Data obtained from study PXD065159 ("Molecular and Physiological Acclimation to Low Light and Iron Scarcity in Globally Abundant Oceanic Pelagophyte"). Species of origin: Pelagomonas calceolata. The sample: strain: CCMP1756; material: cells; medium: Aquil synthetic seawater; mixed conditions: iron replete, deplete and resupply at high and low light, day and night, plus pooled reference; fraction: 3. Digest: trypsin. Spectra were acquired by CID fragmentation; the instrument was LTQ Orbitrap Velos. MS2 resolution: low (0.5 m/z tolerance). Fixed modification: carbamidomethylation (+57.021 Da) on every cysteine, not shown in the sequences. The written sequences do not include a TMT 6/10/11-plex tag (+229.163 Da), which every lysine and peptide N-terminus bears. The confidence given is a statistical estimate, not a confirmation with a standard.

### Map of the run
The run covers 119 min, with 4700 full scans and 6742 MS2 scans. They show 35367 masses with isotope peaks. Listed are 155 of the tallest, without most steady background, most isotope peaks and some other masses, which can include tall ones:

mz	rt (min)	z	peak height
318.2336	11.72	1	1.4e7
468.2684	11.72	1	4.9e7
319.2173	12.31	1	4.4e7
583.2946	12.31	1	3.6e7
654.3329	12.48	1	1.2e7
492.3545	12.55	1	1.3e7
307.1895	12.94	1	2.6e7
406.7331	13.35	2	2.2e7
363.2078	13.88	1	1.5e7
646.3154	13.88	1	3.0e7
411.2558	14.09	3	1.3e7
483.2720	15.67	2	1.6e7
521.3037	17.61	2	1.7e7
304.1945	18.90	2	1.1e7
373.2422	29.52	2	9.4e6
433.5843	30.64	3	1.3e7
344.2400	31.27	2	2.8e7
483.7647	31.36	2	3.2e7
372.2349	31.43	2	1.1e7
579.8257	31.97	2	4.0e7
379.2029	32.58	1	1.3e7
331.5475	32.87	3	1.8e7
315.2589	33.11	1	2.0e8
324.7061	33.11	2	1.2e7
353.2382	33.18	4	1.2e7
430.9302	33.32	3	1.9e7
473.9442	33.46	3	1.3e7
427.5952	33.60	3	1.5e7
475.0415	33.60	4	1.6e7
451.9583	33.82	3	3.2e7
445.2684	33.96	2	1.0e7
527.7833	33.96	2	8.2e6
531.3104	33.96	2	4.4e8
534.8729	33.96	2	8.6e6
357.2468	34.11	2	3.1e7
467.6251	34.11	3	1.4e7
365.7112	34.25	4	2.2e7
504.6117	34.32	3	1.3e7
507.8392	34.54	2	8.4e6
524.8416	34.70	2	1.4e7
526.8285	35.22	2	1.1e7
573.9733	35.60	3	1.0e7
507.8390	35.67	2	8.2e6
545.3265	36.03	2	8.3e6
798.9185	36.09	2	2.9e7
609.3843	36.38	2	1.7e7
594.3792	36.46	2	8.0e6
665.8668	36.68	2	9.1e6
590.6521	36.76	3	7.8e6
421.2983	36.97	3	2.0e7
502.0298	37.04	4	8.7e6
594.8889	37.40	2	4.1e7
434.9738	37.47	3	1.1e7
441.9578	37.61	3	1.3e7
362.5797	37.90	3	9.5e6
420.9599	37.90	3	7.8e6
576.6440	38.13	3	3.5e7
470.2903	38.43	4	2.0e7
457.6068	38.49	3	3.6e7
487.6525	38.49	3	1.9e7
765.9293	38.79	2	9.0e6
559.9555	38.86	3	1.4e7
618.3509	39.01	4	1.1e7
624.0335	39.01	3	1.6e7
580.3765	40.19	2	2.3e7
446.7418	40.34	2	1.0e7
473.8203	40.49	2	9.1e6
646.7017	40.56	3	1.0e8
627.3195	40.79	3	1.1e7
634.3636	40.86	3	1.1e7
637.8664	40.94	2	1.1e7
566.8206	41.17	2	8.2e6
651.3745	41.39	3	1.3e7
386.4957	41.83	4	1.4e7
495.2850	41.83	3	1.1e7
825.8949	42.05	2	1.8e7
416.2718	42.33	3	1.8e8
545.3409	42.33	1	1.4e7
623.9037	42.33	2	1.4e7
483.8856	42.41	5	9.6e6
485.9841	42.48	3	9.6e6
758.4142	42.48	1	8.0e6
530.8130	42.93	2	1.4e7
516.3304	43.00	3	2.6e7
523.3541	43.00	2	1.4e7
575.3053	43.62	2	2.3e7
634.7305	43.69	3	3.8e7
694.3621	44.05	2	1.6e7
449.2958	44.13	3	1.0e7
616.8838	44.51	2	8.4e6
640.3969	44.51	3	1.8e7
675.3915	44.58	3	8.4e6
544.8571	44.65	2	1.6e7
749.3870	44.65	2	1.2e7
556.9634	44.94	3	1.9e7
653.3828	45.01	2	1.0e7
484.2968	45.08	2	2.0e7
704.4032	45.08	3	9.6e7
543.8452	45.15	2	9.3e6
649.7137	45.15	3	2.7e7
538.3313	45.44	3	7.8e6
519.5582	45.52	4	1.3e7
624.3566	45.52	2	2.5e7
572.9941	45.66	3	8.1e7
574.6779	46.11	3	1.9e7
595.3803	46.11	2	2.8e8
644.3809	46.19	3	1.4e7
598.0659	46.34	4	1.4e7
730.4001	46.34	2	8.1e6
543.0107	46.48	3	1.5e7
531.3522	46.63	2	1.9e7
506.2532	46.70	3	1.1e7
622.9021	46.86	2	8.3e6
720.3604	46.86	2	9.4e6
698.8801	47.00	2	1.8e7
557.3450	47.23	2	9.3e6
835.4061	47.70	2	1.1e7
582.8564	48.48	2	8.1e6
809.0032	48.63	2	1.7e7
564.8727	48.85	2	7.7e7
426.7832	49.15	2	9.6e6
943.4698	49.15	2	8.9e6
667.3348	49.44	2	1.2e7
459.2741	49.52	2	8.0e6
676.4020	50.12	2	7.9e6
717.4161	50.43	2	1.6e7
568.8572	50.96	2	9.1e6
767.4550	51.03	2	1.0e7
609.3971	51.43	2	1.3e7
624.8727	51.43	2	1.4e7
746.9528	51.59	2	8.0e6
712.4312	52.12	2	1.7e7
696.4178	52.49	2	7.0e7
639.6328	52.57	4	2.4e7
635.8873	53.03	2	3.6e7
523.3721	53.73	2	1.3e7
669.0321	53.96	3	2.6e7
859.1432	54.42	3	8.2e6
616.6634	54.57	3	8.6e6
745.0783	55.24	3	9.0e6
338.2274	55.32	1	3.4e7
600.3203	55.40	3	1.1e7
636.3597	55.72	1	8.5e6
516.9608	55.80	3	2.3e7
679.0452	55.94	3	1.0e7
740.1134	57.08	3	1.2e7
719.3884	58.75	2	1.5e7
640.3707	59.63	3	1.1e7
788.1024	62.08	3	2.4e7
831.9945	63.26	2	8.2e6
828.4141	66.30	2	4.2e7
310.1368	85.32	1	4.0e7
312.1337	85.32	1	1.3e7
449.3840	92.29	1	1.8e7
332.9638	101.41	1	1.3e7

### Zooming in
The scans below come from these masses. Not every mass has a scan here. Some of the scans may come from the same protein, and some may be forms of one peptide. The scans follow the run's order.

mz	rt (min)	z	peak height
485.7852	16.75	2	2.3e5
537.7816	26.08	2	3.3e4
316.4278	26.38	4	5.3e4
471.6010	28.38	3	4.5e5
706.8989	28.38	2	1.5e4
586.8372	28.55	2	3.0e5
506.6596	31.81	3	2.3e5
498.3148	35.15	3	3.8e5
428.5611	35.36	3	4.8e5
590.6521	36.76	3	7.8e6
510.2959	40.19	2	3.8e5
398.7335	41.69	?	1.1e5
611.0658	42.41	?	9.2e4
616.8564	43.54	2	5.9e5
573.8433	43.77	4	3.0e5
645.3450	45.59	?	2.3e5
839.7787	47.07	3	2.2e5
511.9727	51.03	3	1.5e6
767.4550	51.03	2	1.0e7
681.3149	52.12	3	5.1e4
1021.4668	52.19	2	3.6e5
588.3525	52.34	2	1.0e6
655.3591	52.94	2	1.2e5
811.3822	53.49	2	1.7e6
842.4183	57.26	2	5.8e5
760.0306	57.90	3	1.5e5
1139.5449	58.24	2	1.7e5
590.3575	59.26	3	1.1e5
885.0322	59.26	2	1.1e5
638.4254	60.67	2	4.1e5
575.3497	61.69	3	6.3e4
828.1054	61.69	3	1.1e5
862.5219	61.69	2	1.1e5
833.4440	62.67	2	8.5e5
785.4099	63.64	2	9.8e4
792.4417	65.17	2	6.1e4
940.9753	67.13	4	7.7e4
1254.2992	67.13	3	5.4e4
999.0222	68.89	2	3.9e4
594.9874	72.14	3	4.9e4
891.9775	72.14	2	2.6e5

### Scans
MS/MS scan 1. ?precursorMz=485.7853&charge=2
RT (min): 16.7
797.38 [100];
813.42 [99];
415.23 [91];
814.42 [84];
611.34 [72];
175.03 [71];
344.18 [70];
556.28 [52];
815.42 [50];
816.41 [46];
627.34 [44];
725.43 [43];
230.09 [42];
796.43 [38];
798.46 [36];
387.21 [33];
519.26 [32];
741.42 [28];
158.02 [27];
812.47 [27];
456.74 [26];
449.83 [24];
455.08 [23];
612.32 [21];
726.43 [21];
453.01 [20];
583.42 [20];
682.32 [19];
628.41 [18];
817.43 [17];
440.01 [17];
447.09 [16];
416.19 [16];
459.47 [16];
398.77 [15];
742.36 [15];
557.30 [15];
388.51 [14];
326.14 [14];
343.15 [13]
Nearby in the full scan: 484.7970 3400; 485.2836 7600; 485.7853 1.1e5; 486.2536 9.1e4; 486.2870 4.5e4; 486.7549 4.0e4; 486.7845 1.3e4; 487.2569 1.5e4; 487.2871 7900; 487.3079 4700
Likeliest peptide: NAPVNAR
Reliability: fairly confident
Protein: CS domain-containing protein (PCAL00307_LOCUS19736, A0A7S4A5D1)
Fragment matches:
175.03: y1
230.09: y4++
556.28: y5
627.34: y6
344.18: b1
415.23: b2
611.34: b4
725.43: b5
796.43: b6
158.02: y1-NH3
343.15: y3-NH3
387.21: a2
416.19: b2 iso1
557.30: y5 iso1
612.32: b4 iso1
628.41: y6 iso1
726.43: b5 iso1

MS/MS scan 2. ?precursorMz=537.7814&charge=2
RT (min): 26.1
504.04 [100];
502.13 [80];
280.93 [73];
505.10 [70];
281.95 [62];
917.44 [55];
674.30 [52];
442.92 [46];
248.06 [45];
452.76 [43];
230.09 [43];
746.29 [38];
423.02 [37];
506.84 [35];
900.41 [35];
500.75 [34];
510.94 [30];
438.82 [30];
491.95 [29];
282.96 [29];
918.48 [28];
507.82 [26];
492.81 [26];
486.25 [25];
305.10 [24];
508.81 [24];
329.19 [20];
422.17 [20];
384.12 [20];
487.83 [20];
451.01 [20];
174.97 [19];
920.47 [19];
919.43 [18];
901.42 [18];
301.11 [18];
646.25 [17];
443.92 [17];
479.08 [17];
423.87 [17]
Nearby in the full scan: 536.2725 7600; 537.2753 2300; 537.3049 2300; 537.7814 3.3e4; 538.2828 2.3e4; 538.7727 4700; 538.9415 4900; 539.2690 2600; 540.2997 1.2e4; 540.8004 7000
Likeliest peptide: VGGACPER
Reliability: leaning
Protein: Serine/threonine-protein phosphatase (PECAL_4P02050, A0A8J2SRU7), if the peptide is right
Fragment matches:
174.97: y1
746.29: y7
329.19: b1
674.30: b5
900.41: b7
384.12: y3-NH3
301.11: a1
486.25: a4
901.42: b7 iso1

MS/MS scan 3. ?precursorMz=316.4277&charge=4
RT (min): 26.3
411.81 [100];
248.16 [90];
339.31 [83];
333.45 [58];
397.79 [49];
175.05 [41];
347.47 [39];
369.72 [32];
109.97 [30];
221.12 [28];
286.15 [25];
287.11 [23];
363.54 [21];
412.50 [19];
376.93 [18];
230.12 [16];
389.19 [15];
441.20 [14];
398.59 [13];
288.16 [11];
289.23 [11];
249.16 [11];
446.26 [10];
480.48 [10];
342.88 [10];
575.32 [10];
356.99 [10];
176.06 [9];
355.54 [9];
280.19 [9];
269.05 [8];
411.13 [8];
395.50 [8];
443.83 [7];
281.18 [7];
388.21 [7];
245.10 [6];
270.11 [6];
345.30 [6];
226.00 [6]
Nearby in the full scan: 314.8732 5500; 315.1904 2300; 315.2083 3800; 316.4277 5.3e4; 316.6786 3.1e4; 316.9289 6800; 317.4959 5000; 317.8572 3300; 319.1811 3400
Likeliest peptide: unknown

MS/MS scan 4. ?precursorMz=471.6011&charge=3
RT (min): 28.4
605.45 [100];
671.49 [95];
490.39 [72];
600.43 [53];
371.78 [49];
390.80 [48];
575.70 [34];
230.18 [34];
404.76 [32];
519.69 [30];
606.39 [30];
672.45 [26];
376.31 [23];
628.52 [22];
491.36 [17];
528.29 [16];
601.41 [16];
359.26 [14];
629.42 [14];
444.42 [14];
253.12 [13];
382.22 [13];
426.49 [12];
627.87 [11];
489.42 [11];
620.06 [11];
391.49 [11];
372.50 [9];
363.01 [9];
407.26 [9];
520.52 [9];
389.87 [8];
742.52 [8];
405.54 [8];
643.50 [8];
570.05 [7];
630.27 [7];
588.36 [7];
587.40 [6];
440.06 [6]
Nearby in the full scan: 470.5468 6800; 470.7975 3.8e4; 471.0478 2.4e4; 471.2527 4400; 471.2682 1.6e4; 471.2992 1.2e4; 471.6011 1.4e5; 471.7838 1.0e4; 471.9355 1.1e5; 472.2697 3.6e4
Likeliest peptide: EIQAHDNK
Reliability: confident
Protein: Eukaryotic translation initiation factor 3 subunit I (PECAL_2P05910, A0A8J2SAB1)
Fragment matches:
376.31: y1
490.39: y2
605.45: y3
742.52: y4
371.78: y4++
407.26: y5++
528.29: y7++
359.26: b1
600.43: b3
671.49: b4
404.76: b5++
519.69: b7++
587.40: y3-H2O
588.36: y3-NH3
444.42: a2
643.50: a4
491.36: y2 iso1
601.41: b3 iso1
606.39: y3 iso1
672.45: b4 iso1

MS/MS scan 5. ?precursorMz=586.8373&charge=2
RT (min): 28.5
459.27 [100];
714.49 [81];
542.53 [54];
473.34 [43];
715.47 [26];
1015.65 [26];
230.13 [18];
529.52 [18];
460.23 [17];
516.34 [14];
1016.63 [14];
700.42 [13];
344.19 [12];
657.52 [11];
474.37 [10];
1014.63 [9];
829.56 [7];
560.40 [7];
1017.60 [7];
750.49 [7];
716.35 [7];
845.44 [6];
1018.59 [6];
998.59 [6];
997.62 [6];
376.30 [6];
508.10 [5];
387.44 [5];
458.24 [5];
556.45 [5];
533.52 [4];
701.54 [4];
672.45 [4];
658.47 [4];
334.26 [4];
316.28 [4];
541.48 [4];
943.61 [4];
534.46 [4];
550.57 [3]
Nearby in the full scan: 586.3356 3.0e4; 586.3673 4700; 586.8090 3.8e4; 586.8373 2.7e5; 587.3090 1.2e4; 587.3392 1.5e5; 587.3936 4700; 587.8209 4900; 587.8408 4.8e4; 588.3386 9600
Likeliest peptide: NDGPSPK
Reliability: confident
Protein: Sulfatase N-terminal domain-containing protein (PCAL00307_LOCUS10466, A0A7S3ZVJ1)
Fragment matches:
376.30: y1
473.34: y2
560.40: y3
657.52: y4
714.49: y5
829.56: y6
344.19: b1
459.27: b2
516.34: b3
700.42: b5
316.28: a1
672.45: a5
460.23: b2 iso1
474.37: y2 iso1
658.47: y4 iso1
701.54: b5 iso1
715.47: y5 iso1

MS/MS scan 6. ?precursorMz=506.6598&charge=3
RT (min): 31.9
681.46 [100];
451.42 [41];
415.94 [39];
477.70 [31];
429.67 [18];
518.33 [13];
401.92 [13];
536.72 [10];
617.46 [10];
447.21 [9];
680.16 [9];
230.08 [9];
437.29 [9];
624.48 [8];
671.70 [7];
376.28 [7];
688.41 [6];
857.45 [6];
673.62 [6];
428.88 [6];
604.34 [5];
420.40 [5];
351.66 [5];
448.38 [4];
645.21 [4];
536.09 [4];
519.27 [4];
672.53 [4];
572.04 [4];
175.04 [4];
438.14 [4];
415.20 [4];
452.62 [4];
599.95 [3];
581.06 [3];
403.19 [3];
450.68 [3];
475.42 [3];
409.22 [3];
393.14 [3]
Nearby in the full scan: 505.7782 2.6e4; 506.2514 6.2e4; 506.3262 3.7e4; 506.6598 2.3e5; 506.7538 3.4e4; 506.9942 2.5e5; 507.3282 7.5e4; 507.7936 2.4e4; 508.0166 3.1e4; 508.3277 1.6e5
Likeliest peptide: KNEAVAAK
Reliability: confident
Protein: Tetratricopeptide repeat protein 5 OB fold domain-containing protein (PCAL00307_LOCUS18724, A0A7S4A4E1)
Fragment matches:
376.28: y1
447.21: y2
518.33: y3
617.46: y4
688.41: y5
409.22: y6++
415.94: b3++
451.42: b4++
536.72: b6++
572.04: b7++
519.27: y3 iso1

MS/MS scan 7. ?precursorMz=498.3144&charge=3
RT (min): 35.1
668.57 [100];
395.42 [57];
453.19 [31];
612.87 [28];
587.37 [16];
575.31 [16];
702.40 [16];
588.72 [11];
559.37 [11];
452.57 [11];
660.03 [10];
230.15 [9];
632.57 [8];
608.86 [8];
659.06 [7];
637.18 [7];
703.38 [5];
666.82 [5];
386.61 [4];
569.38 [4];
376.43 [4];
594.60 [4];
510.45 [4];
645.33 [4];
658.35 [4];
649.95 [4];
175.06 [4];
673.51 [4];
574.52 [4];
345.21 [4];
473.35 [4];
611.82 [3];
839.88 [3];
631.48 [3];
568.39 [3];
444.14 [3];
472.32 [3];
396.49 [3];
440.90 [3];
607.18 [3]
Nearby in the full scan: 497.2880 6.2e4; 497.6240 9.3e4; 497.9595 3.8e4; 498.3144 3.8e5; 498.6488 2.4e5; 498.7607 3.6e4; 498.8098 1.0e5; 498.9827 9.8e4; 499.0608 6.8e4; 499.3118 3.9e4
Likeliest peptide: DQKSISK
Reliability: doubtful
Protein: CS domain-containing protein (PCAL00307_LOCUS19736, A0A7S4A5D1), if the peptide is right
Fragment matches:
376.43: y1
575.31: y6++
345.21: b1
473.35: b2
559.37: b6++ or y3-NH3

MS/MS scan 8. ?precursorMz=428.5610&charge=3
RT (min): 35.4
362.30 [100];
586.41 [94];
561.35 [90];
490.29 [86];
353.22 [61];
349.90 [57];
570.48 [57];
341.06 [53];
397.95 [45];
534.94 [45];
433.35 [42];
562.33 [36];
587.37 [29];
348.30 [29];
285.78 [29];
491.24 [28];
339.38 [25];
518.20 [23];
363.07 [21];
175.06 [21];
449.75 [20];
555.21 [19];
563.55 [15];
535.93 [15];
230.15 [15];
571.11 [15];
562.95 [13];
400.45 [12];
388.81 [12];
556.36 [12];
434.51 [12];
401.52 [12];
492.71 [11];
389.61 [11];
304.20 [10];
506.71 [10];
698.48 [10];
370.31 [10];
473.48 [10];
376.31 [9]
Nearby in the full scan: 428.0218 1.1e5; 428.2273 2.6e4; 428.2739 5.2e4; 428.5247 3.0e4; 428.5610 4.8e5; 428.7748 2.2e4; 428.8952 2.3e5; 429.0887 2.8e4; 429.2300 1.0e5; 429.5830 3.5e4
Likeliest peptide: VAADHAWER
Reliability: confident
Protein: UBA domain-containing protein (PCAL00307_LOCUS14435, A0A7S4E9Y1)
Fragment matches:
175.06: y1
304.20: y2
490.29: y3
561.35: y4
698.48: y5
349.90: y5++
400.45: b2
586.41: b4
362.30: b5++
397.95: b6++
555.21: b8++
388.81: b6-H2O++
491.24: y3 iso1
562.33: y4 iso1
587.37: b4 iso1

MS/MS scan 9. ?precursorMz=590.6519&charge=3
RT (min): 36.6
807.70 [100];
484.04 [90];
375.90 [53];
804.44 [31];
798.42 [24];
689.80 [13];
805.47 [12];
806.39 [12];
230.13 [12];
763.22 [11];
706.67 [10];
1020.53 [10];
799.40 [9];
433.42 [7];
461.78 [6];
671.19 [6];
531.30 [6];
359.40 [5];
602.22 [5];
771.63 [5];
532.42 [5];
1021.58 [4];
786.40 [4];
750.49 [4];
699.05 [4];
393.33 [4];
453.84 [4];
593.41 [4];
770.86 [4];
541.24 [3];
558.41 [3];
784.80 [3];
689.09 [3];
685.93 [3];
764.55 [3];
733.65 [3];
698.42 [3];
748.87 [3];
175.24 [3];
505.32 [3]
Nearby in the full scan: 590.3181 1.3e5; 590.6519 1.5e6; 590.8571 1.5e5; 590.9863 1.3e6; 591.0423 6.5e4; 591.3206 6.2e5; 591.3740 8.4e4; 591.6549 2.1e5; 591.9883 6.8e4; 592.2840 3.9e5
Likeliest peptide: EATASDTDKFAR
Reliability: confident
Protein: glutamate-1-semialdehyde 2,1-aminomutase (PECAL_2P07210, A0A8J2WTI9)
Fragment matches:
175.24: y1
393.33: y3
750.49: y4
375.90: y4++
433.42: y5++
484.04: y6++
541.24: y7++
671.19: y10++
706.67: y11++
359.40: b1
531.30: b3
602.22: b4
804.44: b6
1020.53: b8
689.80: b9++
763.22: b10++
798.42: b11++
786.40: b6-H2O
805.47: b6 iso1
1021.58: b8 iso1

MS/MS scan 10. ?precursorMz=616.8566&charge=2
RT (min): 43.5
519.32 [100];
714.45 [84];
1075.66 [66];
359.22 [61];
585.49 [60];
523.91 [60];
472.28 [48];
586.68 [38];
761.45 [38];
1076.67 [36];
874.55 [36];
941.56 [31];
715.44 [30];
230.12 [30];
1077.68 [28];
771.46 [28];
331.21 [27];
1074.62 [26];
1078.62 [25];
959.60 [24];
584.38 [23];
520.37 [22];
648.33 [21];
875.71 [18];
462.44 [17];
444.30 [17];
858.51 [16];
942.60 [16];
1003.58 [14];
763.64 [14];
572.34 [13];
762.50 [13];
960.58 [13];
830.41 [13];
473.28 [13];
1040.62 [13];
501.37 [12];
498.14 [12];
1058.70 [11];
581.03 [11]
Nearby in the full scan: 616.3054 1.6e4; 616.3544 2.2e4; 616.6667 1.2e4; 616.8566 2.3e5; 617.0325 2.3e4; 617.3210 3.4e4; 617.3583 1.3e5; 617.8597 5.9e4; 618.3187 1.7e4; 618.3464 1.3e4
Likeliest peptide: EILEGSTVR
Reliability: confident
Protein: ATPase F1/V1/A1 complex alpha/beta subunit N-terminal domain-containing protein (PCAL00307_LOCUS3407, A0A7S4E463)
Fragment matches:
462.44: y4
519.32: y5
648.33: y6
761.45: y7
874.55: y8
359.22: b1
472.28: b2
585.49: b3
714.45: b4
771.46: b5
858.51: b6
959.60: b7
1058.70: b8
501.37: y5-H2O
941.56: b7-H2O
1040.62: b8-H2O
331.21: a1
444.30: a2
473.28: b2 iso1
520.37: y5 iso1
715.44: b4 iso1
762.50: y7 iso1
875.71: y8 iso1
942.60: b7-H2O iso1
960.58: b7 iso1

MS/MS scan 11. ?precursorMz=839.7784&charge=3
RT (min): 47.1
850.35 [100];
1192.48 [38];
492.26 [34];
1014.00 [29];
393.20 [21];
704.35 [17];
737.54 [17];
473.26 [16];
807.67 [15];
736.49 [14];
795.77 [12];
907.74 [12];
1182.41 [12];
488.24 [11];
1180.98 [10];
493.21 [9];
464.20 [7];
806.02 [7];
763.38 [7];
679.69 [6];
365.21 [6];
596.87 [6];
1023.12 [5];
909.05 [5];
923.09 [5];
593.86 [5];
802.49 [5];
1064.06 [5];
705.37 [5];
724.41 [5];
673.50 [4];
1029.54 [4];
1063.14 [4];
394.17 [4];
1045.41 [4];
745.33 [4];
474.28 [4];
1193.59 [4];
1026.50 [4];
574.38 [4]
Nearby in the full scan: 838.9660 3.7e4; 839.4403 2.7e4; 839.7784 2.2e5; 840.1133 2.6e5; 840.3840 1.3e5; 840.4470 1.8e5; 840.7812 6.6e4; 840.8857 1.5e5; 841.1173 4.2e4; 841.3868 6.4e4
Likeliest peptide: YVPDDPEASERGGIEVTPK
Reliability: confident
Protein: Peptidase S9 prolyl oligopeptidase catalytic domain-containing protein (PECAL_2P04240, A0A8J2WVK8)
Fragment matches:
473.26: y2
574.38: y3
673.50: y4
802.49: y5
1029.54: y8
850.35: y14++
907.74: y15++
393.20: b1
492.26: b2
704.35: b4
1045.41: b7
923.09: b15++
1023.12: b17++
365.21: a1
464.20: a2
1014.00: y17++ or b17-H2O++
394.17: b1 iso1
493.21: b2 iso1
705.37: b4 iso1

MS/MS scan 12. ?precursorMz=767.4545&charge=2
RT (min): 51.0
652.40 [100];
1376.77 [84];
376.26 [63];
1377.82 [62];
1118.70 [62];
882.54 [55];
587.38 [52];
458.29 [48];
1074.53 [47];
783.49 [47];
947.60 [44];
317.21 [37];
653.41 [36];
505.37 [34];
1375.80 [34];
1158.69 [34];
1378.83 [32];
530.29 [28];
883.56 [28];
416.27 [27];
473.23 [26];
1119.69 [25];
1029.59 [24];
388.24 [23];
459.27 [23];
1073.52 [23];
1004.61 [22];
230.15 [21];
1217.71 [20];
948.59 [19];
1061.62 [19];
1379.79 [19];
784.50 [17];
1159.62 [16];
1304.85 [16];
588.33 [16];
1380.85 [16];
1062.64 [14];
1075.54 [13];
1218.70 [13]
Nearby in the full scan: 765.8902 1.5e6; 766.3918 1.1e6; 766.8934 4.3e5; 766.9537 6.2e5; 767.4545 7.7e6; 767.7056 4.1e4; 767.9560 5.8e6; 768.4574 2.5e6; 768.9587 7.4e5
Likeliest peptide: SVGGGPVVFEK
Reliability: confident
Protein: glutamate-1-semialdehyde 2,1-aminomutase (PECAL_2P07210, A0A8J2WTI9)
Fragment matches:
376.26: y1
505.37: y2
652.40: y3
947.60: y6
1004.61: y7
1061.62: y8
1118.70: y9
1217.71: y10
317.21: b1
416.27: b2
473.23: b3
530.29: b4
587.38: b5
783.49: b7
882.54: b8
1029.59: b9
1158.69: b10
388.24: a2
588.33: b5 iso1
653.41: y3 iso1
784.50: b7 iso1
883.56: b8 iso1
948.59: y6 iso1
1062.64: y8 iso1
1119.69: y9 iso1
1159.62: b10 iso1
1218.70: y10 iso1

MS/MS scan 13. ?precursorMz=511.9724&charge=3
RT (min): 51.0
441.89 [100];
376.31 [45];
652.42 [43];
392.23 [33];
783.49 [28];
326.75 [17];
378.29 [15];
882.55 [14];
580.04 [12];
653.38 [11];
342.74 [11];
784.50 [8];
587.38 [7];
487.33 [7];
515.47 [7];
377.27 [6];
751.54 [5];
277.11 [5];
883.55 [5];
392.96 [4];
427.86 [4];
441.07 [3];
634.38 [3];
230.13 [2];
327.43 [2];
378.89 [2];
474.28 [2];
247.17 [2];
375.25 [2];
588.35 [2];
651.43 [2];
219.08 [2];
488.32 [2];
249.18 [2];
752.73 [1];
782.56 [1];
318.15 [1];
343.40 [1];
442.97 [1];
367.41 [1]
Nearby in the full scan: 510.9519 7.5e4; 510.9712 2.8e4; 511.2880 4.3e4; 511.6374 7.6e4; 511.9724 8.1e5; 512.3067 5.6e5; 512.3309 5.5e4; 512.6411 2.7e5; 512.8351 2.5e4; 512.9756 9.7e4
Same neutral mass as scan 12, in a different charge state and at about the same time. Shared peaks include that scan's b5, b7, b8, y1 and y3.
Likeliest peptide: SVGGGPVVFEK
Reliability: fairly confident
Protein: glutamate-1-semialdehyde 2,1-aminomutase (PECAL_2P07210, A0A8J2WTI9)
Fragment matches:
376.31: y1
652.42: y3
326.75: y3++
751.54: y4
587.38: b5
342.74: b6++
783.49: b7
392.23: b7++
882.55: b8
441.89: b8++
515.47: b9++
580.04: b10++
487.33: y2-H2O
634.38: y3-H2O
377.27: y1 iso1
488.32: y2-H2O iso1
588.35: b5 iso1
653.38: y3 iso1
752.73: y4 iso1
784.50: b7 iso1
883.55: b8 iso1

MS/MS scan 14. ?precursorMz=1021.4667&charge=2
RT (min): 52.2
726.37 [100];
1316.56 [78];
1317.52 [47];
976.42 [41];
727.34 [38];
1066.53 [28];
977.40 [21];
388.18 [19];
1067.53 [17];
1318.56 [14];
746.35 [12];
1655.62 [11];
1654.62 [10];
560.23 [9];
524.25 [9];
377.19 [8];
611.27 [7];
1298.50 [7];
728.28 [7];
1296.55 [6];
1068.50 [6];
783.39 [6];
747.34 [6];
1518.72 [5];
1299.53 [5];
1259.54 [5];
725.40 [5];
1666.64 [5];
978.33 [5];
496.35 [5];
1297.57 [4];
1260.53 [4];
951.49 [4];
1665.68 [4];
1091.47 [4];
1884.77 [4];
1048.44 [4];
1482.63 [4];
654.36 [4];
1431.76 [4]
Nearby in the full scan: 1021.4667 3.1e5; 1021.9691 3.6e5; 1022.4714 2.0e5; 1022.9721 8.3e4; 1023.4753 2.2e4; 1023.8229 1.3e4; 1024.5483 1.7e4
Likeliest peptide: FFSDGPADTEGEGDAAAR
Reliability: confident
Protein: Dynein regulatory complex protein 1 (PECAL_5P11490, A0A8J2X138)
Fragment matches:
388.18: y4
560.23: y6
746.35: y8
976.42: y10
1091.47: y11
1259.54: y13
1316.56: y14
1431.76: y15
1518.72: y16
1665.68: y17
377.19: b1
524.25: b2
611.27: b3
726.37: b4
783.39: b5
951.49: b7
1066.53: b8
1296.55: b10
1482.63: b12
1654.62: b14
1298.50: y14-H2O
1048.44: b8-H2O
496.35: a2
727.34: b4 iso1
747.34: y8 iso1
977.40: y10 iso1
1067.53: b8 iso1
1260.53: y13 iso1
1297.57: b10 iso1
1317.52: y14 iso1
1655.62: b14 iso1
1666.64: y17 iso1

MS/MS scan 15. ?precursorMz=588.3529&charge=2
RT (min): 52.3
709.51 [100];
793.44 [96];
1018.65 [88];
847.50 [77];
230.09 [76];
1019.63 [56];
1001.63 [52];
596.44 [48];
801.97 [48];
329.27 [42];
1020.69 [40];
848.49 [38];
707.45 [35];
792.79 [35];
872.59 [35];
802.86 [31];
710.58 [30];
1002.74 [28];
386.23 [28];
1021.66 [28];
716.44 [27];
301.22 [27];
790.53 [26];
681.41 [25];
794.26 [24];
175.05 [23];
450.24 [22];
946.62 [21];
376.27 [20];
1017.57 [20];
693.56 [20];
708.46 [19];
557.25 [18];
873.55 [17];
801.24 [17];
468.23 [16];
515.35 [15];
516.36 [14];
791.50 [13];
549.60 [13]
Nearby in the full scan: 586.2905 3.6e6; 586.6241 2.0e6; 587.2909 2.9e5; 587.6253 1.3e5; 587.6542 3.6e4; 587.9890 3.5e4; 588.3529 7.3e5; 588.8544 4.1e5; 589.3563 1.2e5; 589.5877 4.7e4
Likeliest peptide: VGPLLYER
Reliability: confident
Protein: UDP-galactopyranose mutase C-terminal domain-containing protein (PECAL_1P22570, A0A8J2WXR1)
Fragment matches:
175.05: y1
693.56: y5
790.53: y6
847.50: y7
329.27: b1
386.23: b2
596.44: b4
709.51: b5
872.59: b6
1001.63: b7
450.24: y3-NH3
301.22: a1
710.58: b5 iso1
791.50: y6 iso1
848.49: y7 iso1
873.55: b6 iso1
1002.74: b7 iso1

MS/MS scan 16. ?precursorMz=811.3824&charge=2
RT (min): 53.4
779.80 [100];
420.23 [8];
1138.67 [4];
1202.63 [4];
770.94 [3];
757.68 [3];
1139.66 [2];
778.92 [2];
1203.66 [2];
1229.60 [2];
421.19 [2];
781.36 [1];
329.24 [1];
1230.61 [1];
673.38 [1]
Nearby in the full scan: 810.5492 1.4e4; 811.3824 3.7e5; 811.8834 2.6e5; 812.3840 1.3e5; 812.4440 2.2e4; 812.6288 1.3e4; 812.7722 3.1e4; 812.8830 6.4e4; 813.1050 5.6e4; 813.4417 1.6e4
Likeliest peptide: VTMM(ox)TMFDGTSR
Reliability: doubtful
Not ruled out: VTMMTM(ox)FDGTSR (doubtful); VTM(ox)MTMFDGTSR (doubtful)
Same sequence; the site is what is uncertain.
Protein: Uncharacterized protein (PECAL_5P19280, A0A8J2X663), if the peptide is right
Fragment matches for the leading candidate:
420.23: y4
329.24: b1
1202.63: b8
421.19: y4 iso1
1203.66: b8 iso1

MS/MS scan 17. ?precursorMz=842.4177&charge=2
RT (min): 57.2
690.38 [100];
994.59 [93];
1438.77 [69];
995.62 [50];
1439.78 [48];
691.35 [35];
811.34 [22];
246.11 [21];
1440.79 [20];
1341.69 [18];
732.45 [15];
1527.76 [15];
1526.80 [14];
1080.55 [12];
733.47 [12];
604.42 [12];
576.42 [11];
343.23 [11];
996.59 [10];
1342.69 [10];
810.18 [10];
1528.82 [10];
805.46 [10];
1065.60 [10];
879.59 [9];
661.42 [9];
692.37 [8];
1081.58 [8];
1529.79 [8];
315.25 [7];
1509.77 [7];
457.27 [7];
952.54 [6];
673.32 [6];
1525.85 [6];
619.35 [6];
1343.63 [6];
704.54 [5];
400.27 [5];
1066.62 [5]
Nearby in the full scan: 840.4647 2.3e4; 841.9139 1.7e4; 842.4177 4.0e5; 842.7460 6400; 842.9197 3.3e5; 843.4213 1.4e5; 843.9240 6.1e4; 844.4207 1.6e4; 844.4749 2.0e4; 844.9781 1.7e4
Likeliest peptide: LGGFGAFDAGGSGDAR
Reliability: confident
Protein: Non-structural maintenance of chromosomes element 1 homolog (PCAL00307_LOCUS21553, A0A7S4A7J8)
Fragment matches:
246.11: y2
619.35: y7
690.38: y8
805.46: y9
952.54: y10
1080.55: y12
1341.69: y15
457.27: b3
604.42: b4
661.42: b5
732.45: b6
879.59: b7
994.59: b8
1065.60: b9
1438.77: b14
1509.77: b15
673.32: y8-NH3
315.25: a1
576.42: a4
704.54: a6
343.23: b1 or y3-H2O
691.35: y8 iso1
995.62: b8 iso1
1066.62: b9 iso1
1081.58: y12 iso1
1342.69: y15 iso1
1439.78: b14 iso1

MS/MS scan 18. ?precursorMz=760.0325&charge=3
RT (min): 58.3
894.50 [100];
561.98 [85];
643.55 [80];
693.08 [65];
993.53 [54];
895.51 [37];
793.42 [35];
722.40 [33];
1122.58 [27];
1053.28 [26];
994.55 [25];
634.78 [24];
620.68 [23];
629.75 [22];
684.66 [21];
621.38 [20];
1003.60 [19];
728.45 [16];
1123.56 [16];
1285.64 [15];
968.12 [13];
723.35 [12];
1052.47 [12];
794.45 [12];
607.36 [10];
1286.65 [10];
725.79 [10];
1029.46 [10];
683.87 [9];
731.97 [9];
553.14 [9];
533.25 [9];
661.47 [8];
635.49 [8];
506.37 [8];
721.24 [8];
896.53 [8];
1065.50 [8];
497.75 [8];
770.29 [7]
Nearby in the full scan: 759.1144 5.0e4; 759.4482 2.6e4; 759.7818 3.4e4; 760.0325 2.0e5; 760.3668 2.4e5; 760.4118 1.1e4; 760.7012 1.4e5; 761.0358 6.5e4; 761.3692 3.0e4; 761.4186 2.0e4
Likeliest peptide: YLDESNNGYVTADDFAVR
Reliability: confident
Protein: EF-hand domain-containing protein (PECAL_1P29220, A0A8J2WUT0)
Fragment matches:
607.36: y5
722.40: y6
793.42: y7
894.50: y8
993.53: y9
497.75: y9++
721.24: y13++
506.37: b2
621.38: b3
1065.50: b7
533.25: b7++
1122.58: b8
561.98: b8++
1285.64: b9
643.55: b9++
693.08: b10++
1052.47: b17++
683.87: b10-H2O++
723.35: y6 iso1
794.45: y7 iso1
895.51: y8 iso1
994.55: y9 iso1
1123.56: b8 iso1
1286.65: b9 iso1

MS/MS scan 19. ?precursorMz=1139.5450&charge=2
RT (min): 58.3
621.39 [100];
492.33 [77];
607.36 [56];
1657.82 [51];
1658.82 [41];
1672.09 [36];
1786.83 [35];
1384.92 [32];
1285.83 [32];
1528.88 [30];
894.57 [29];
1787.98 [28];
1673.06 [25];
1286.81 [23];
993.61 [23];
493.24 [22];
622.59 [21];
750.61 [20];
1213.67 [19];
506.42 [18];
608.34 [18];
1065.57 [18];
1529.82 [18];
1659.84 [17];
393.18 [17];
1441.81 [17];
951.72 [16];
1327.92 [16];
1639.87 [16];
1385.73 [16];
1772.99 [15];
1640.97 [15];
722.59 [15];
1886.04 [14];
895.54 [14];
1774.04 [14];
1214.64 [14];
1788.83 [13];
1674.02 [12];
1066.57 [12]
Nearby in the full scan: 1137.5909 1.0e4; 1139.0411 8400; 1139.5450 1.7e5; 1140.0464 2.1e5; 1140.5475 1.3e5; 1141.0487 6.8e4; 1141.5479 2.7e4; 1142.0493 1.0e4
The same neutral mass as scan 18, in a different charge state and at about the same time. Recurring here: scan 18's b2, b3, b7, b9, y5, y6, y8 and y9.
Likeliest peptide: YLDESNNGYVTADDFAVR
Reliability: confident
Protein: EF-hand domain-containing protein (PECAL_1P29220, A0A8J2WUT0)
Fragment matches:
492.33: y4
607.36: y5
722.59: y6
894.57: y8
993.61: y9
1213.67: y11
1327.92: y12
1441.81: y13
1528.88: y14
1657.82: y15
1772.99: y16
1886.04: y17
393.18: b1
506.42: b2
621.39: b3
750.61: b4
951.72: b6
1065.57: b7
1285.83: b9
1384.92: b10
1672.09: b13
1786.83: b14
1639.87: y15-H2O
493.24: y4 iso1
608.34: y5 iso1
622.59: b3 iso1
895.54: y8 iso1
1066.57: b7 iso1
1214.64: y11 iso1
1286.81: b9 iso1
1385.73: b10 iso1
1529.82: y14 iso1
1640.97: y15-H2O iso1
1658.82: y15 iso1
1673.06: b13 iso1
1774.04: y16 iso1
1787.98: b14 iso1

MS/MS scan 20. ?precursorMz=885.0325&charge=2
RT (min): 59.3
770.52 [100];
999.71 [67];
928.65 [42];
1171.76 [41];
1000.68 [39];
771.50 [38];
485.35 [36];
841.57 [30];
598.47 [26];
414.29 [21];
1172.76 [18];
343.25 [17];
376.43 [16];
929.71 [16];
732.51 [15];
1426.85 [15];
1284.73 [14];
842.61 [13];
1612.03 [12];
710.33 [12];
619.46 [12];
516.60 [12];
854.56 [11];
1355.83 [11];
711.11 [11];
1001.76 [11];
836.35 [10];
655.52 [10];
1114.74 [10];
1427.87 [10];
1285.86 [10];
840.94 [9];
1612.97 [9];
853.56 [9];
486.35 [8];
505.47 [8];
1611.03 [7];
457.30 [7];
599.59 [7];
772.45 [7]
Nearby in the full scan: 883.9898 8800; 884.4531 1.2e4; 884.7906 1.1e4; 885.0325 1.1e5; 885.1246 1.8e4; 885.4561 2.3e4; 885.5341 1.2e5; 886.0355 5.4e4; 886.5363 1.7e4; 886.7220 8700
Likeliest peptide: LAALGDAPVLNEK
Reliability: confident
Protein: peptidylprolyl isomerase (PECAL_5P17360, A0A8J2X629)
Fragment matches:
376.43: y1
505.47: y2
619.46: y3
732.51: y4
928.65: y6
999.71: y7
1114.74: y8
1171.76: y9
1284.73: y10
1355.83: y11
1426.85: y12
343.25: b1
414.29: b2
485.35: b3
598.47: b4
655.52: b5
770.52: b6
841.57: b7
457.30: a3
486.35: b3 iso1
599.59: b4 iso1
771.50: b6 iso1
842.61: b7 iso1
929.71: y6 iso1
1000.68: y7 iso1
1172.76: y9 iso1
1285.86: y10 iso1
1427.87: y12 iso1

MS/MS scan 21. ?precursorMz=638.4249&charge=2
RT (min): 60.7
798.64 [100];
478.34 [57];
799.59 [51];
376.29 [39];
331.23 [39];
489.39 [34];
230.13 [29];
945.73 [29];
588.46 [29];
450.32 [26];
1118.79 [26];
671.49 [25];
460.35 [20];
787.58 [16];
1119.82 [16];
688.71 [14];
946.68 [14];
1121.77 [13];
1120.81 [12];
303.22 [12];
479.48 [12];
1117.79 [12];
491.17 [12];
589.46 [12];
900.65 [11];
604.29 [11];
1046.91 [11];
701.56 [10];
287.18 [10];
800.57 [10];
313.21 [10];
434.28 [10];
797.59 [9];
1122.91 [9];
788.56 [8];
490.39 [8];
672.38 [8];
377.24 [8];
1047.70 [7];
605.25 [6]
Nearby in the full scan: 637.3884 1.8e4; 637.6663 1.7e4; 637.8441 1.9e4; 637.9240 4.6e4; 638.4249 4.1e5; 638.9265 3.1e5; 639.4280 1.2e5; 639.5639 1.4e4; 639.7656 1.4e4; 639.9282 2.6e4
Likeliest peptide: TFPIVLK
Reliability: confident
Protein: Translation initiation factor IF-2, chloroplastic (PECAL_3P20530, A0A8J2SKJ2)
Fragment matches:
376.29: y1
489.39: y2
588.46: y3
701.56: y4
798.64: y5
945.73: y6
331.23: b1
478.34: b2
787.58: b5
900.65: b6
460.35: b2-H2O
303.22: a1
450.32: a2
377.24: y1 iso1
479.48: b2 iso1
490.39: y2 iso1
589.46: y3 iso1
788.56: b5 iso1
799.59: y5 iso1
946.68: y6 iso1

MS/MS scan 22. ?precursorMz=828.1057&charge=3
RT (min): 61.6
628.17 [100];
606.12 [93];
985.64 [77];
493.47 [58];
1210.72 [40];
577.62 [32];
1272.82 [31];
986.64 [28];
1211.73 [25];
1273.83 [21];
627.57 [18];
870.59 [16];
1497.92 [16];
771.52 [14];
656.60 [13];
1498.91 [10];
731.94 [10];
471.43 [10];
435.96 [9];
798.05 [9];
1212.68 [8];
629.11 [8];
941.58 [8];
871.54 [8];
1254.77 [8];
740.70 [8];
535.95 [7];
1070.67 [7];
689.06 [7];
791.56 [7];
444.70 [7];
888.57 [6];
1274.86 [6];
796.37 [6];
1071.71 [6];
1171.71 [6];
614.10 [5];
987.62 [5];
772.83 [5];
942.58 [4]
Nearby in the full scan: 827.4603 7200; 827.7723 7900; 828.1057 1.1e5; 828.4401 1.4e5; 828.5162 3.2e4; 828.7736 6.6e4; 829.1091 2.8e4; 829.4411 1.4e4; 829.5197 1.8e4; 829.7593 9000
Likeliest peptide: VLDDVVAETTPQPPPDVAYAR
Reliability: fairly confident
Protein: Amidohydrolase 3 domain-containing protein (PECAL_3P13100, A0A8J2SNN8)
Fragment matches:
791.56: y7
888.57: y8
985.64: y9
493.47: y9++
1210.72: y11
606.12: y11++
656.60: y12++
870.59: b6
941.58: b7
471.43: b7++
1070.67: b8
535.95: b8++
1171.71: b9
1272.82: b10
1497.92: b12
1254.77: b10-H2O
628.17: b10-H2O++
740.70: b12-H2O++
435.96: b6++ or y8-H2O++
771.52: b5 or y14++
798.05: b13++ or y15-H2O++
942.58: b7 iso1
986.64: y9 iso1
1071.71: b8 iso1
1211.73: y11 iso1
1273.83: b10 iso1
1498.91: b12 iso1

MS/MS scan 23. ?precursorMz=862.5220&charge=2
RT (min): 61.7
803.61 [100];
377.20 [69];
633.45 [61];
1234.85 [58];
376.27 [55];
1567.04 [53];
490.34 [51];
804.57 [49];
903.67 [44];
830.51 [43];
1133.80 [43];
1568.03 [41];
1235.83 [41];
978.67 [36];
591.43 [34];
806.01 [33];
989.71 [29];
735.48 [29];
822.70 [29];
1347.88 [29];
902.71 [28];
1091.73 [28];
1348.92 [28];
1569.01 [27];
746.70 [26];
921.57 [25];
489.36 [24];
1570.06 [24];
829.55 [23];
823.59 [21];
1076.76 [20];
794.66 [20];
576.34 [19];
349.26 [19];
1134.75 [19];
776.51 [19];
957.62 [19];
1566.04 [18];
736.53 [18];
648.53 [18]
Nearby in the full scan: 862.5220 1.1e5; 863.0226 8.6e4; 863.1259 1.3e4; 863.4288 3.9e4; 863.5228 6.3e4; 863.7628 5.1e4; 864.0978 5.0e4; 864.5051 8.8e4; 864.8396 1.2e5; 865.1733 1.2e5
Likeliest peptide: FITGSSVGLGSLK
Reliability: confident
Protein: Peptidase S9 prolyl oligopeptidase catalytic domain-containing protein (PECAL_2P04240, A0A8J2WVK8)
Fragment matches:
376.27: y1
489.36: y2
576.34: y3
633.45: y4
746.70: y5
803.61: y6
902.71: y7
989.71: y8
1076.76: y9
1133.80: y10
1234.85: y11
1347.88: y12
377.20: b1
490.34: b2
591.43: b3
648.53: b4
735.48: b5
822.70: b6
921.57: b7
978.67: b8
1091.73: b9
903.67: b7-H2O
349.26: a1
804.57: y6 iso1
1134.75: y10 iso1

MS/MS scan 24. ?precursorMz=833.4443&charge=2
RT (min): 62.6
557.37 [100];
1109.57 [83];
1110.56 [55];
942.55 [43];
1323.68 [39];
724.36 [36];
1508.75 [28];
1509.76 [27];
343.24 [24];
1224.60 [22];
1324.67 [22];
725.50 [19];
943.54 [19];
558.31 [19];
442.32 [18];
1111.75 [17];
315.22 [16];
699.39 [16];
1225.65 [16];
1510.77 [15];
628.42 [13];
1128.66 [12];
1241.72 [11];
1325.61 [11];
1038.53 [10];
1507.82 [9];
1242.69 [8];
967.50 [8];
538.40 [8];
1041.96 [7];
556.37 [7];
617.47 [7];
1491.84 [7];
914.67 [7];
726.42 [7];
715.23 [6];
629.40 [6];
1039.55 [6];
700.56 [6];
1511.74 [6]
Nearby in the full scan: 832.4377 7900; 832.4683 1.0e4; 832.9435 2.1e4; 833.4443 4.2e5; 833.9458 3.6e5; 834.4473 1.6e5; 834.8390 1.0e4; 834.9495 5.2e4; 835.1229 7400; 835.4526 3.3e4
Likeliest peptide: IVDAANEWIYSR
Reliability: confident
Protein: Sulfatase N-terminal domain-containing protein (PCAL00307_LOCUS10466, A0A7S3ZVJ1)
Fragment matches:
538.40: y4
724.36: y5
967.50: y7
1038.53: y8
1109.57: y9
1224.60: y10
1323.68: y11
343.24: b1
442.32: b2
557.37: b3
628.42: b4
699.39: b5
942.55: b7
1128.66: b8
1241.72: b9
1491.84: b11
315.22: a1
914.67: a7
558.31: b3 iso1
629.40: b4 iso1
700.56: b5 iso1
725.50: y5 iso1
943.54: b7 iso1
1039.55: y8 iso1
1110.56: y9 iso1
1225.65: y10 iso1
1242.69: b9 iso1
1324.67: y11 iso1

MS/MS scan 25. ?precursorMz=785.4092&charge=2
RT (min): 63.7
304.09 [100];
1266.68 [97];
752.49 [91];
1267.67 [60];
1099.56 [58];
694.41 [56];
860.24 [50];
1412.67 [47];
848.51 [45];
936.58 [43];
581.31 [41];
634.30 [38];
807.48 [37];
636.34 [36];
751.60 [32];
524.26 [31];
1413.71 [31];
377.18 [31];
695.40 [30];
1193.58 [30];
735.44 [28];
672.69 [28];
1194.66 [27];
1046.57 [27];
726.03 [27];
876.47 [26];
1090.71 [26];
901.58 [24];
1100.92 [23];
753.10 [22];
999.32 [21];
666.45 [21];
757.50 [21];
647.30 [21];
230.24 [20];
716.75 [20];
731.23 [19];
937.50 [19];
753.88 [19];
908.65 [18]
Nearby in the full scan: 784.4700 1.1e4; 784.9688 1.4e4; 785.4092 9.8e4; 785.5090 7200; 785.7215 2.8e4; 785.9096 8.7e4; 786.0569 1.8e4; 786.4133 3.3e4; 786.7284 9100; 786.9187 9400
Likeliest peptide: FFGIIETNDER
Reliability: confident
Protein: Calmodulin (PECAL_2P21030, A0A8J2SCH7)
Fragment matches:
304.09: y2
634.30: y5
876.47: y7
1046.57: y9
1193.58: y10
377.18: b1
524.26: b2
581.31: b3
694.41: b4
807.48: b5
936.58: b6
1266.68: b9
666.45: a4
695.40: b4 iso1
937.50: b6 iso1
1194.66: y10 iso1
1267.67: b9 iso1

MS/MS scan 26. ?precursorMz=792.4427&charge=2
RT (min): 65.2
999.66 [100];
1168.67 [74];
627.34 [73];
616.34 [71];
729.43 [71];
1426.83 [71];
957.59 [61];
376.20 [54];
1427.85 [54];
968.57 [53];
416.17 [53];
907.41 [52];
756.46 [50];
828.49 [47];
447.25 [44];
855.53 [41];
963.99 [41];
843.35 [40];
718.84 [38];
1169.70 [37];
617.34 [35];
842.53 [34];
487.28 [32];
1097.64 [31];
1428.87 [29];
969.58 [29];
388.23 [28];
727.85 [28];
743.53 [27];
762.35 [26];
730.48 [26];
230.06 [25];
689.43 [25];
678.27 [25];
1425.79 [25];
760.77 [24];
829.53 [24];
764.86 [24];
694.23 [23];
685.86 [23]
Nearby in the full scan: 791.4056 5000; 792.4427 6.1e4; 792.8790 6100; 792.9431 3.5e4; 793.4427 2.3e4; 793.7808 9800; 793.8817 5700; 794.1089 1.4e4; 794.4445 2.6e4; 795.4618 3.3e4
Likeliest peptide: WAELVEQNIPR
Reliability: confident
Protein: Dynein regulatory complex protein 1 (PECAL_5P11490, A0A8J2X138)
Fragment matches:
627.34: y5
756.46: y6
855.53: y7
968.57: y8
1097.64: y9
1168.67: y10
416.17: b1
487.28: b2
616.34: b3
729.43: b4
828.49: b5
957.59: b6
388.23: a1
617.34: b3 iso1
730.48: b4 iso1
829.53: b5 iso1
969.58: y8 iso1
1169.70: y10 iso1

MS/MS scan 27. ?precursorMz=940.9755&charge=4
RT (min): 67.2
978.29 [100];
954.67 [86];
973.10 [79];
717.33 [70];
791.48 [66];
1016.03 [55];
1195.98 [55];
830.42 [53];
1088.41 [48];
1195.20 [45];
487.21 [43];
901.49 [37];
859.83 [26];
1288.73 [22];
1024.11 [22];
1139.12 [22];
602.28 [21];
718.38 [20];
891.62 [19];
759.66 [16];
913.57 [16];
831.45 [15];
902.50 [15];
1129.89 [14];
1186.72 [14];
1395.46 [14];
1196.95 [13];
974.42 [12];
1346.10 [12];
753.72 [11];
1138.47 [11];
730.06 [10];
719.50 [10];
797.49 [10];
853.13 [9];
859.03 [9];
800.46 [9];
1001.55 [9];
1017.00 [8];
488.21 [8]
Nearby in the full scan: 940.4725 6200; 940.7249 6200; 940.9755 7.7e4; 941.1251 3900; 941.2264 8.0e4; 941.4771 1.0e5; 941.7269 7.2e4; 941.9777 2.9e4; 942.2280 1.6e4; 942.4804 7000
Likeliest peptide: ELTASSLPDEDAEKTETLWDVAALDDPQSR
Reliability: fairly confident
Protein: Glyoxalase domain-containing protein 4 (PECAL_4P27630, A0A8J2X0T4)
Fragment matches:
487.21: y4
602.28: y5
717.33: y6
830.42: y7
901.49: y8
730.06: b12++
973.10: b14++
1088.41: b16++
1138.47: b17++
1195.20: b18++
1346.10: b20++
1395.46: b21++
800.46: b6-H2O
913.57: b7-H2O
488.21: y4 iso1
718.38: y6 iso1
831.45: y7 iso1
902.50: y8 iso1

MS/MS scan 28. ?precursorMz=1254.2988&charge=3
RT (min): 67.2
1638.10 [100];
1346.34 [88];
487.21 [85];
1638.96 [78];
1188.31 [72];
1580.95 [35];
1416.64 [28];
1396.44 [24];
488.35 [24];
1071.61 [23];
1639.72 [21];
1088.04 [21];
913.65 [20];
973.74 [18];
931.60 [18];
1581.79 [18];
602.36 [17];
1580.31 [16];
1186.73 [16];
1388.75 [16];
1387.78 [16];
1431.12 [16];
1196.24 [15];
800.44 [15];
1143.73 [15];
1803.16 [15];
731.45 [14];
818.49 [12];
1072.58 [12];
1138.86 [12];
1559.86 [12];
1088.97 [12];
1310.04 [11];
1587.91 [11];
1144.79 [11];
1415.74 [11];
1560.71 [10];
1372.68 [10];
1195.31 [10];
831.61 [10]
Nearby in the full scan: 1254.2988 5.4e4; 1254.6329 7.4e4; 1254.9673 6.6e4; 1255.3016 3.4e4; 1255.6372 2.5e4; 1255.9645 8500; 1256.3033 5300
The same neutral mass as scan 27, in a different charge state and at about the same time. The peaks in common include scan 27's b17++, b18++, y4 and y5.
Likeliest peptide: ELTASSLPDEDAEKTETLWDVAALDDPQSR
Reliability: fairly confident
Protein: Glyoxalase domain-containing protein 4 (PECAL_4P27630, A0A8J2X0T4)
Fragment matches:
487.21: y4
602.36: y5
1071.61: y10
1186.73: y11
1372.68: y12
1310.04: y21++
1415.74: y23++
731.45: b5
818.49: b6
931.60: b7
1143.73: b9
1387.78: b11
1587.91: b13
1138.86: b17++
1195.31: b18++
1431.12: b22++
1580.31: b25++
1638.10: b26++
800.44: b6-H2O
913.65: b7-H2O
1088.04: b16++ or y17++
488.35: y4 iso1
1072.58: y10 iso1
1144.79: b9 iso1
1388.75: b11 iso1

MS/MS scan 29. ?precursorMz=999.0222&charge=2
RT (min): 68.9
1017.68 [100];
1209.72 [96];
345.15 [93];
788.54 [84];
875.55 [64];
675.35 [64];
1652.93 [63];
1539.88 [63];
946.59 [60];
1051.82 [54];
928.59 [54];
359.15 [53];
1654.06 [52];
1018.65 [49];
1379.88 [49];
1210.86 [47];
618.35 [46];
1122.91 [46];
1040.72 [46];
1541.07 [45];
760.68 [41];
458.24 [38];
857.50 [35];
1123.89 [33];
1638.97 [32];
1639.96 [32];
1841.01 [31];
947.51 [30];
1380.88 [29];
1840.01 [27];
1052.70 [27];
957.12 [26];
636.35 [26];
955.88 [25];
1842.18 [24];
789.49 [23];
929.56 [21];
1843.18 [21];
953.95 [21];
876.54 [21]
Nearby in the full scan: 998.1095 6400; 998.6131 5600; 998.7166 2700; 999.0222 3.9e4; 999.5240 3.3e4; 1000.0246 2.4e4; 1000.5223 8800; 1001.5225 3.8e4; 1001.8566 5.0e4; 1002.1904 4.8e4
Likeliest peptide: EVCGLSAAPFLYDIGR
Reliability: confident
Protein: Uncharacterized protein (PECAL_5P28160, A0A8J2SVQ1)
Fragment matches:
345.15: y3
1051.82: y9
1122.91: y10
1209.72: y11
1379.88: y13
1539.88: y14
1638.97: y15
359.15: b1
458.24: b2
618.35: b3
675.35: b4
788.54: b5
875.55: b6
946.59: b7
1017.68: b8
1652.93: b13
857.50: b6-H2O
928.59: b7-H2O
789.49: b5 iso1
876.54: b6 iso1
929.56: b7-H2O iso1
947.51: b7 iso1
1018.65: b8 iso1
1052.70: y9 iso1
1123.89: y10 iso1
1210.86: y11 iso1
1380.88: y13 iso1
1541.07: y14 iso1
1639.96: y15 iso1
1654.06: b13 iso1

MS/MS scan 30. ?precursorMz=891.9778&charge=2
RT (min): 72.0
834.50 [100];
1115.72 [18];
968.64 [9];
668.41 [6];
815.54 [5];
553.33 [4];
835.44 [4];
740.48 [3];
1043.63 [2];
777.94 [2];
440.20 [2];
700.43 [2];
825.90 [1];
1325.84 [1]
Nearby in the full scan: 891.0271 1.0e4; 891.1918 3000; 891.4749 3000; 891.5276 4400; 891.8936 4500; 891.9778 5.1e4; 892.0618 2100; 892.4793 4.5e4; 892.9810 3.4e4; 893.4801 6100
Likeliest peptide: ANPEVEVFPIDNLP
Reliability: fairly confident
Protein: Peptidase S9 prolyl oligopeptidase catalytic domain-containing protein (PECAL_2P04240, A0A8J2WVK8)
Fragment matches:
668.41: y6
815.54: y7
1043.63: y9
740.48: b5
968.64: b7
1115.72: b8
1325.84: b10
553.33: y5-H2O

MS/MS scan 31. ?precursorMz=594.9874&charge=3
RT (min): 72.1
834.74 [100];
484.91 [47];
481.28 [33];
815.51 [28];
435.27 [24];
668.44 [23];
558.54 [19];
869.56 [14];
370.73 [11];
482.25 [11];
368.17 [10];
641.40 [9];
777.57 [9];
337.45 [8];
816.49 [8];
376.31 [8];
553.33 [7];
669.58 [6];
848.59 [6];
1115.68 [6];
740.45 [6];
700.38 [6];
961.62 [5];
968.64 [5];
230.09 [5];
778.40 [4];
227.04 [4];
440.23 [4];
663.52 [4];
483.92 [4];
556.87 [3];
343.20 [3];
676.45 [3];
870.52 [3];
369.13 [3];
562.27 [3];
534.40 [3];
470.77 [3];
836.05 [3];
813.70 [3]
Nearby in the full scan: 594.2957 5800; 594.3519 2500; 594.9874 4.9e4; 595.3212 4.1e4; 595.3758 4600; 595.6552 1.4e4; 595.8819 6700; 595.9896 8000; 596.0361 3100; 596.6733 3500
Same neutral mass as scan 30, in a different charge state and at about the same time. Recurring here: scan 30's b5, b7, b8, y6 and y7.
Likeliest peptide: ANPEVEVFPIDNLP
Reliability: fairly confident
Protein: Peptidase S9 prolyl oligopeptidase catalytic domain-containing protein (PECAL_2P04240, A0A8J2WVK8)
Fragment matches:
343.20: y3
668.44: y6
815.51: y7
641.40: b4
740.45: b5
370.73: b5++
869.56: b6
435.27: b6++
968.64: b7
484.91: b7++
1115.68: b8
558.54: b8++
663.52: b10++
834.74: b13++
440.23: y4-H2O
553.33: y5-H2O
669.58: y6 iso1
816.49: y7 iso1
870.52: b6 iso1

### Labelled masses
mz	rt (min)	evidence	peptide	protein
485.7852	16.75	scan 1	NAPVNAR	CS domain-containing protein (A0A7S4A5D1)
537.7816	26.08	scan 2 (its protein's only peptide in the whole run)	VGGACPER (uncertain)	Serine/threonine-protein phosphatase (A0A8J2SRU7), if the peptide is right (rests on one peptide)
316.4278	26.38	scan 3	unknown	-
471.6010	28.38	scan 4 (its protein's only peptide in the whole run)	EIQAHDNK	Eukaryotic translation initiation factor 3 subunit I (A0A8J2SAB1) (rests on one peptide)
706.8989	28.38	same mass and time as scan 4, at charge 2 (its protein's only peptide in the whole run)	EIQAHDNK	Eukaryotic translation initiation factor 3 subunit I (A0A8J2SAB1) (rests on one peptide)
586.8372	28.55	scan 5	NDGPSPK	Sulfatase N-terminal domain-containing protein (A0A7S3ZVJ1)
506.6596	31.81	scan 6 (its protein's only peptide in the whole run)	KNEAVAAK	Tetratricopeptide repeat protein 5 OB fold domain-containing protein (A0A7S4A4E1) (rests on one peptide)
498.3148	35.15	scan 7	DQKSISK (only a guess)	CS domain-containing protein (A0A7S4A5D1), if the peptide is right
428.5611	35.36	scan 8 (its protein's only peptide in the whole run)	VAADHAWER	UBA domain-containing protein (A0A7S4E9Y1) (rests on one peptide)
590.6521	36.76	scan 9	EATASDTDKFAR	glutamate-1-semialdehyde 2,1-aminomutase (A0A8J2WTI9)
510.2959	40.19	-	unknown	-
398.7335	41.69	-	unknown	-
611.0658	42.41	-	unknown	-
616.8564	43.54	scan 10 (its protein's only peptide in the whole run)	EILEGSTVR	ATPase F1/V1/A1 complex alpha/beta subunit N-terminal domain-containing protein (A0A7S4E463) (rests on one peptide)
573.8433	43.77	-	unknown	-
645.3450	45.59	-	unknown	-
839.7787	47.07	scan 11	YVPDDPEASERGGIEVTPK	Peptidase S9 prolyl oligopeptidase catalytic domain-containing protein (A0A8J2WVK8)
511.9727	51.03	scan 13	SVGGGPVVFEK	glutamate-1-semialdehyde 2,1-aminomutase (A0A8J2WTI9)
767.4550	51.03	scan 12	SVGGGPVVFEK	glutamate-1-semialdehyde 2,1-aminomutase (A0A8J2WTI9)
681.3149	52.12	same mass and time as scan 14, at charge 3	FFSDGPADTEGEGDAAAR	Dynein regulatory complex protein 1 (A0A8J2X138)
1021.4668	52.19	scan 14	FFSDGPADTEGEGDAAAR	Dynein regulatory complex protein 1 (A0A8J2X138)
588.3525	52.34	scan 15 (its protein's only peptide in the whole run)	VGPLLYER	UDP-galactopyranose mutase C-terminal domain-containing protein (A0A8J2WXR1) (rests on one peptide)
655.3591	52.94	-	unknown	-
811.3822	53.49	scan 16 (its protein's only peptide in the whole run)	VTMM(ox)TMFDGTSR (only a guess)	Uncharacterized protein (A0A8J2X663), if the peptide is right (rests on one peptide)
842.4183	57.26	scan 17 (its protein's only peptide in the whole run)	LGGFGAFDAGGSGDAR	Non-structural maintenance of chromosomes element 1 homolog (A0A7S4A7J8) (rests on one peptide)
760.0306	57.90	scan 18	YLDESNNGYVTADDFAVR	EF-hand domain-containing protein (A0A8J2WUT0)
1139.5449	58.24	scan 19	YLDESNNGYVTADDFAVR	EF-hand domain-containing protein (A0A8J2WUT0)
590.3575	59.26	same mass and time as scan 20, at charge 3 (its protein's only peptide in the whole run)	LAALGDAPVLNEK	peptidylprolyl isomerase (A0A8J2X629) (rests on one peptide)
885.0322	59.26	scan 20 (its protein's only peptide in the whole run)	LAALGDAPVLNEK	peptidylprolyl isomerase (A0A8J2X629) (rests on one peptide)
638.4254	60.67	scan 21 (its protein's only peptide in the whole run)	TFPIVLK	Translation initiation factor IF-2, chloroplastic (A0A8J2SKJ2) (rests on one peptide)
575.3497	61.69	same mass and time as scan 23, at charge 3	FITGSSVGLGSLK	Peptidase S9 prolyl oligopeptidase catalytic domain-containing protein (A0A8J2WVK8)
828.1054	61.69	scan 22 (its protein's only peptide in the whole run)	VLDDVVAETTPQPPPDVAYAR	Amidohydrolase 3 domain-containing protein (A0A8J2SNN8) (rests on one peptide)
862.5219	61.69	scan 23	FITGSSVGLGSLK	Peptidase S9 prolyl oligopeptidase catalytic domain-containing protein (A0A8J2WVK8)
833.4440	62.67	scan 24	IVDAANEWIYSR	Sulfatase N-terminal domain-containing protein (A0A7S3ZVJ1)
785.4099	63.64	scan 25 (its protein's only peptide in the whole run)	FFGIIETNDER	Calmodulin (A0A8J2SCH7) (rests on one peptide)
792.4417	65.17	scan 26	WAELVEQNIPR	Dynein regulatory complex protein 1 (A0A8J2X138)
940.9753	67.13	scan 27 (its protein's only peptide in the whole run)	ELTASSLPDEDAEKTETLWDVAALDDPQSR	Glyoxalase domain-containing protein 4 (A0A8J2X0T4) (rests on one peptide)
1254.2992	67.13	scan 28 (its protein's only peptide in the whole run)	ELTASSLPDEDAEKTETLWDVAALDDPQSR	Glyoxalase domain-containing protein 4 (A0A8J2X0T4) (rests on one peptide)
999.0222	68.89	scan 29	EVCGLSAAPFLYDIGR	Uncharacterized protein (A0A8J2SVQ1)
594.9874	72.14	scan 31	ANPEVEVFPIDNLP	Peptidase S9 prolyl oligopeptidase catalytic domain-containing protein (A0A8J2WVK8)
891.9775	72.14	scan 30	ANPEVEVFPIDNLP	Peptidase S9 prolyl oligopeptidase catalytic domain-containing protein (A0A8J2WVK8)

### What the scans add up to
- Scans 5 and 24: 2 peptides of Sulfatase N-terminal domain-containing protein (PCAL00307_LOCUS10466, A0A7S3ZVJ1). These scans cover residues 238-244 and 319-330 of its 632 residues.
- Scans 9, 12 and 13: 2 peptides of glutamate-1-semialdehyde 2,1-aminomutase (PECAL_2P07210, A0A8J2WTI9). These scans cover residues 57-67 and 396-407 of its 452 residues.
- Scans 11, 23, 30 and 31: 3 peptides of Peptidase S9 prolyl oligopeptidase catalytic domain-containing protein (PECAL_2P04240, A0A8J2WVK8). These scans cover residues 63-75, 99-117 and 696-709 of its 709 residues.
- Scans 14 and 26: 2 peptides of Dynein regulatory complex protein 1 (PECAL_5P11490, A0A8J2X138). These scans cover residues 122-132 and 516-533 of its 679 residues.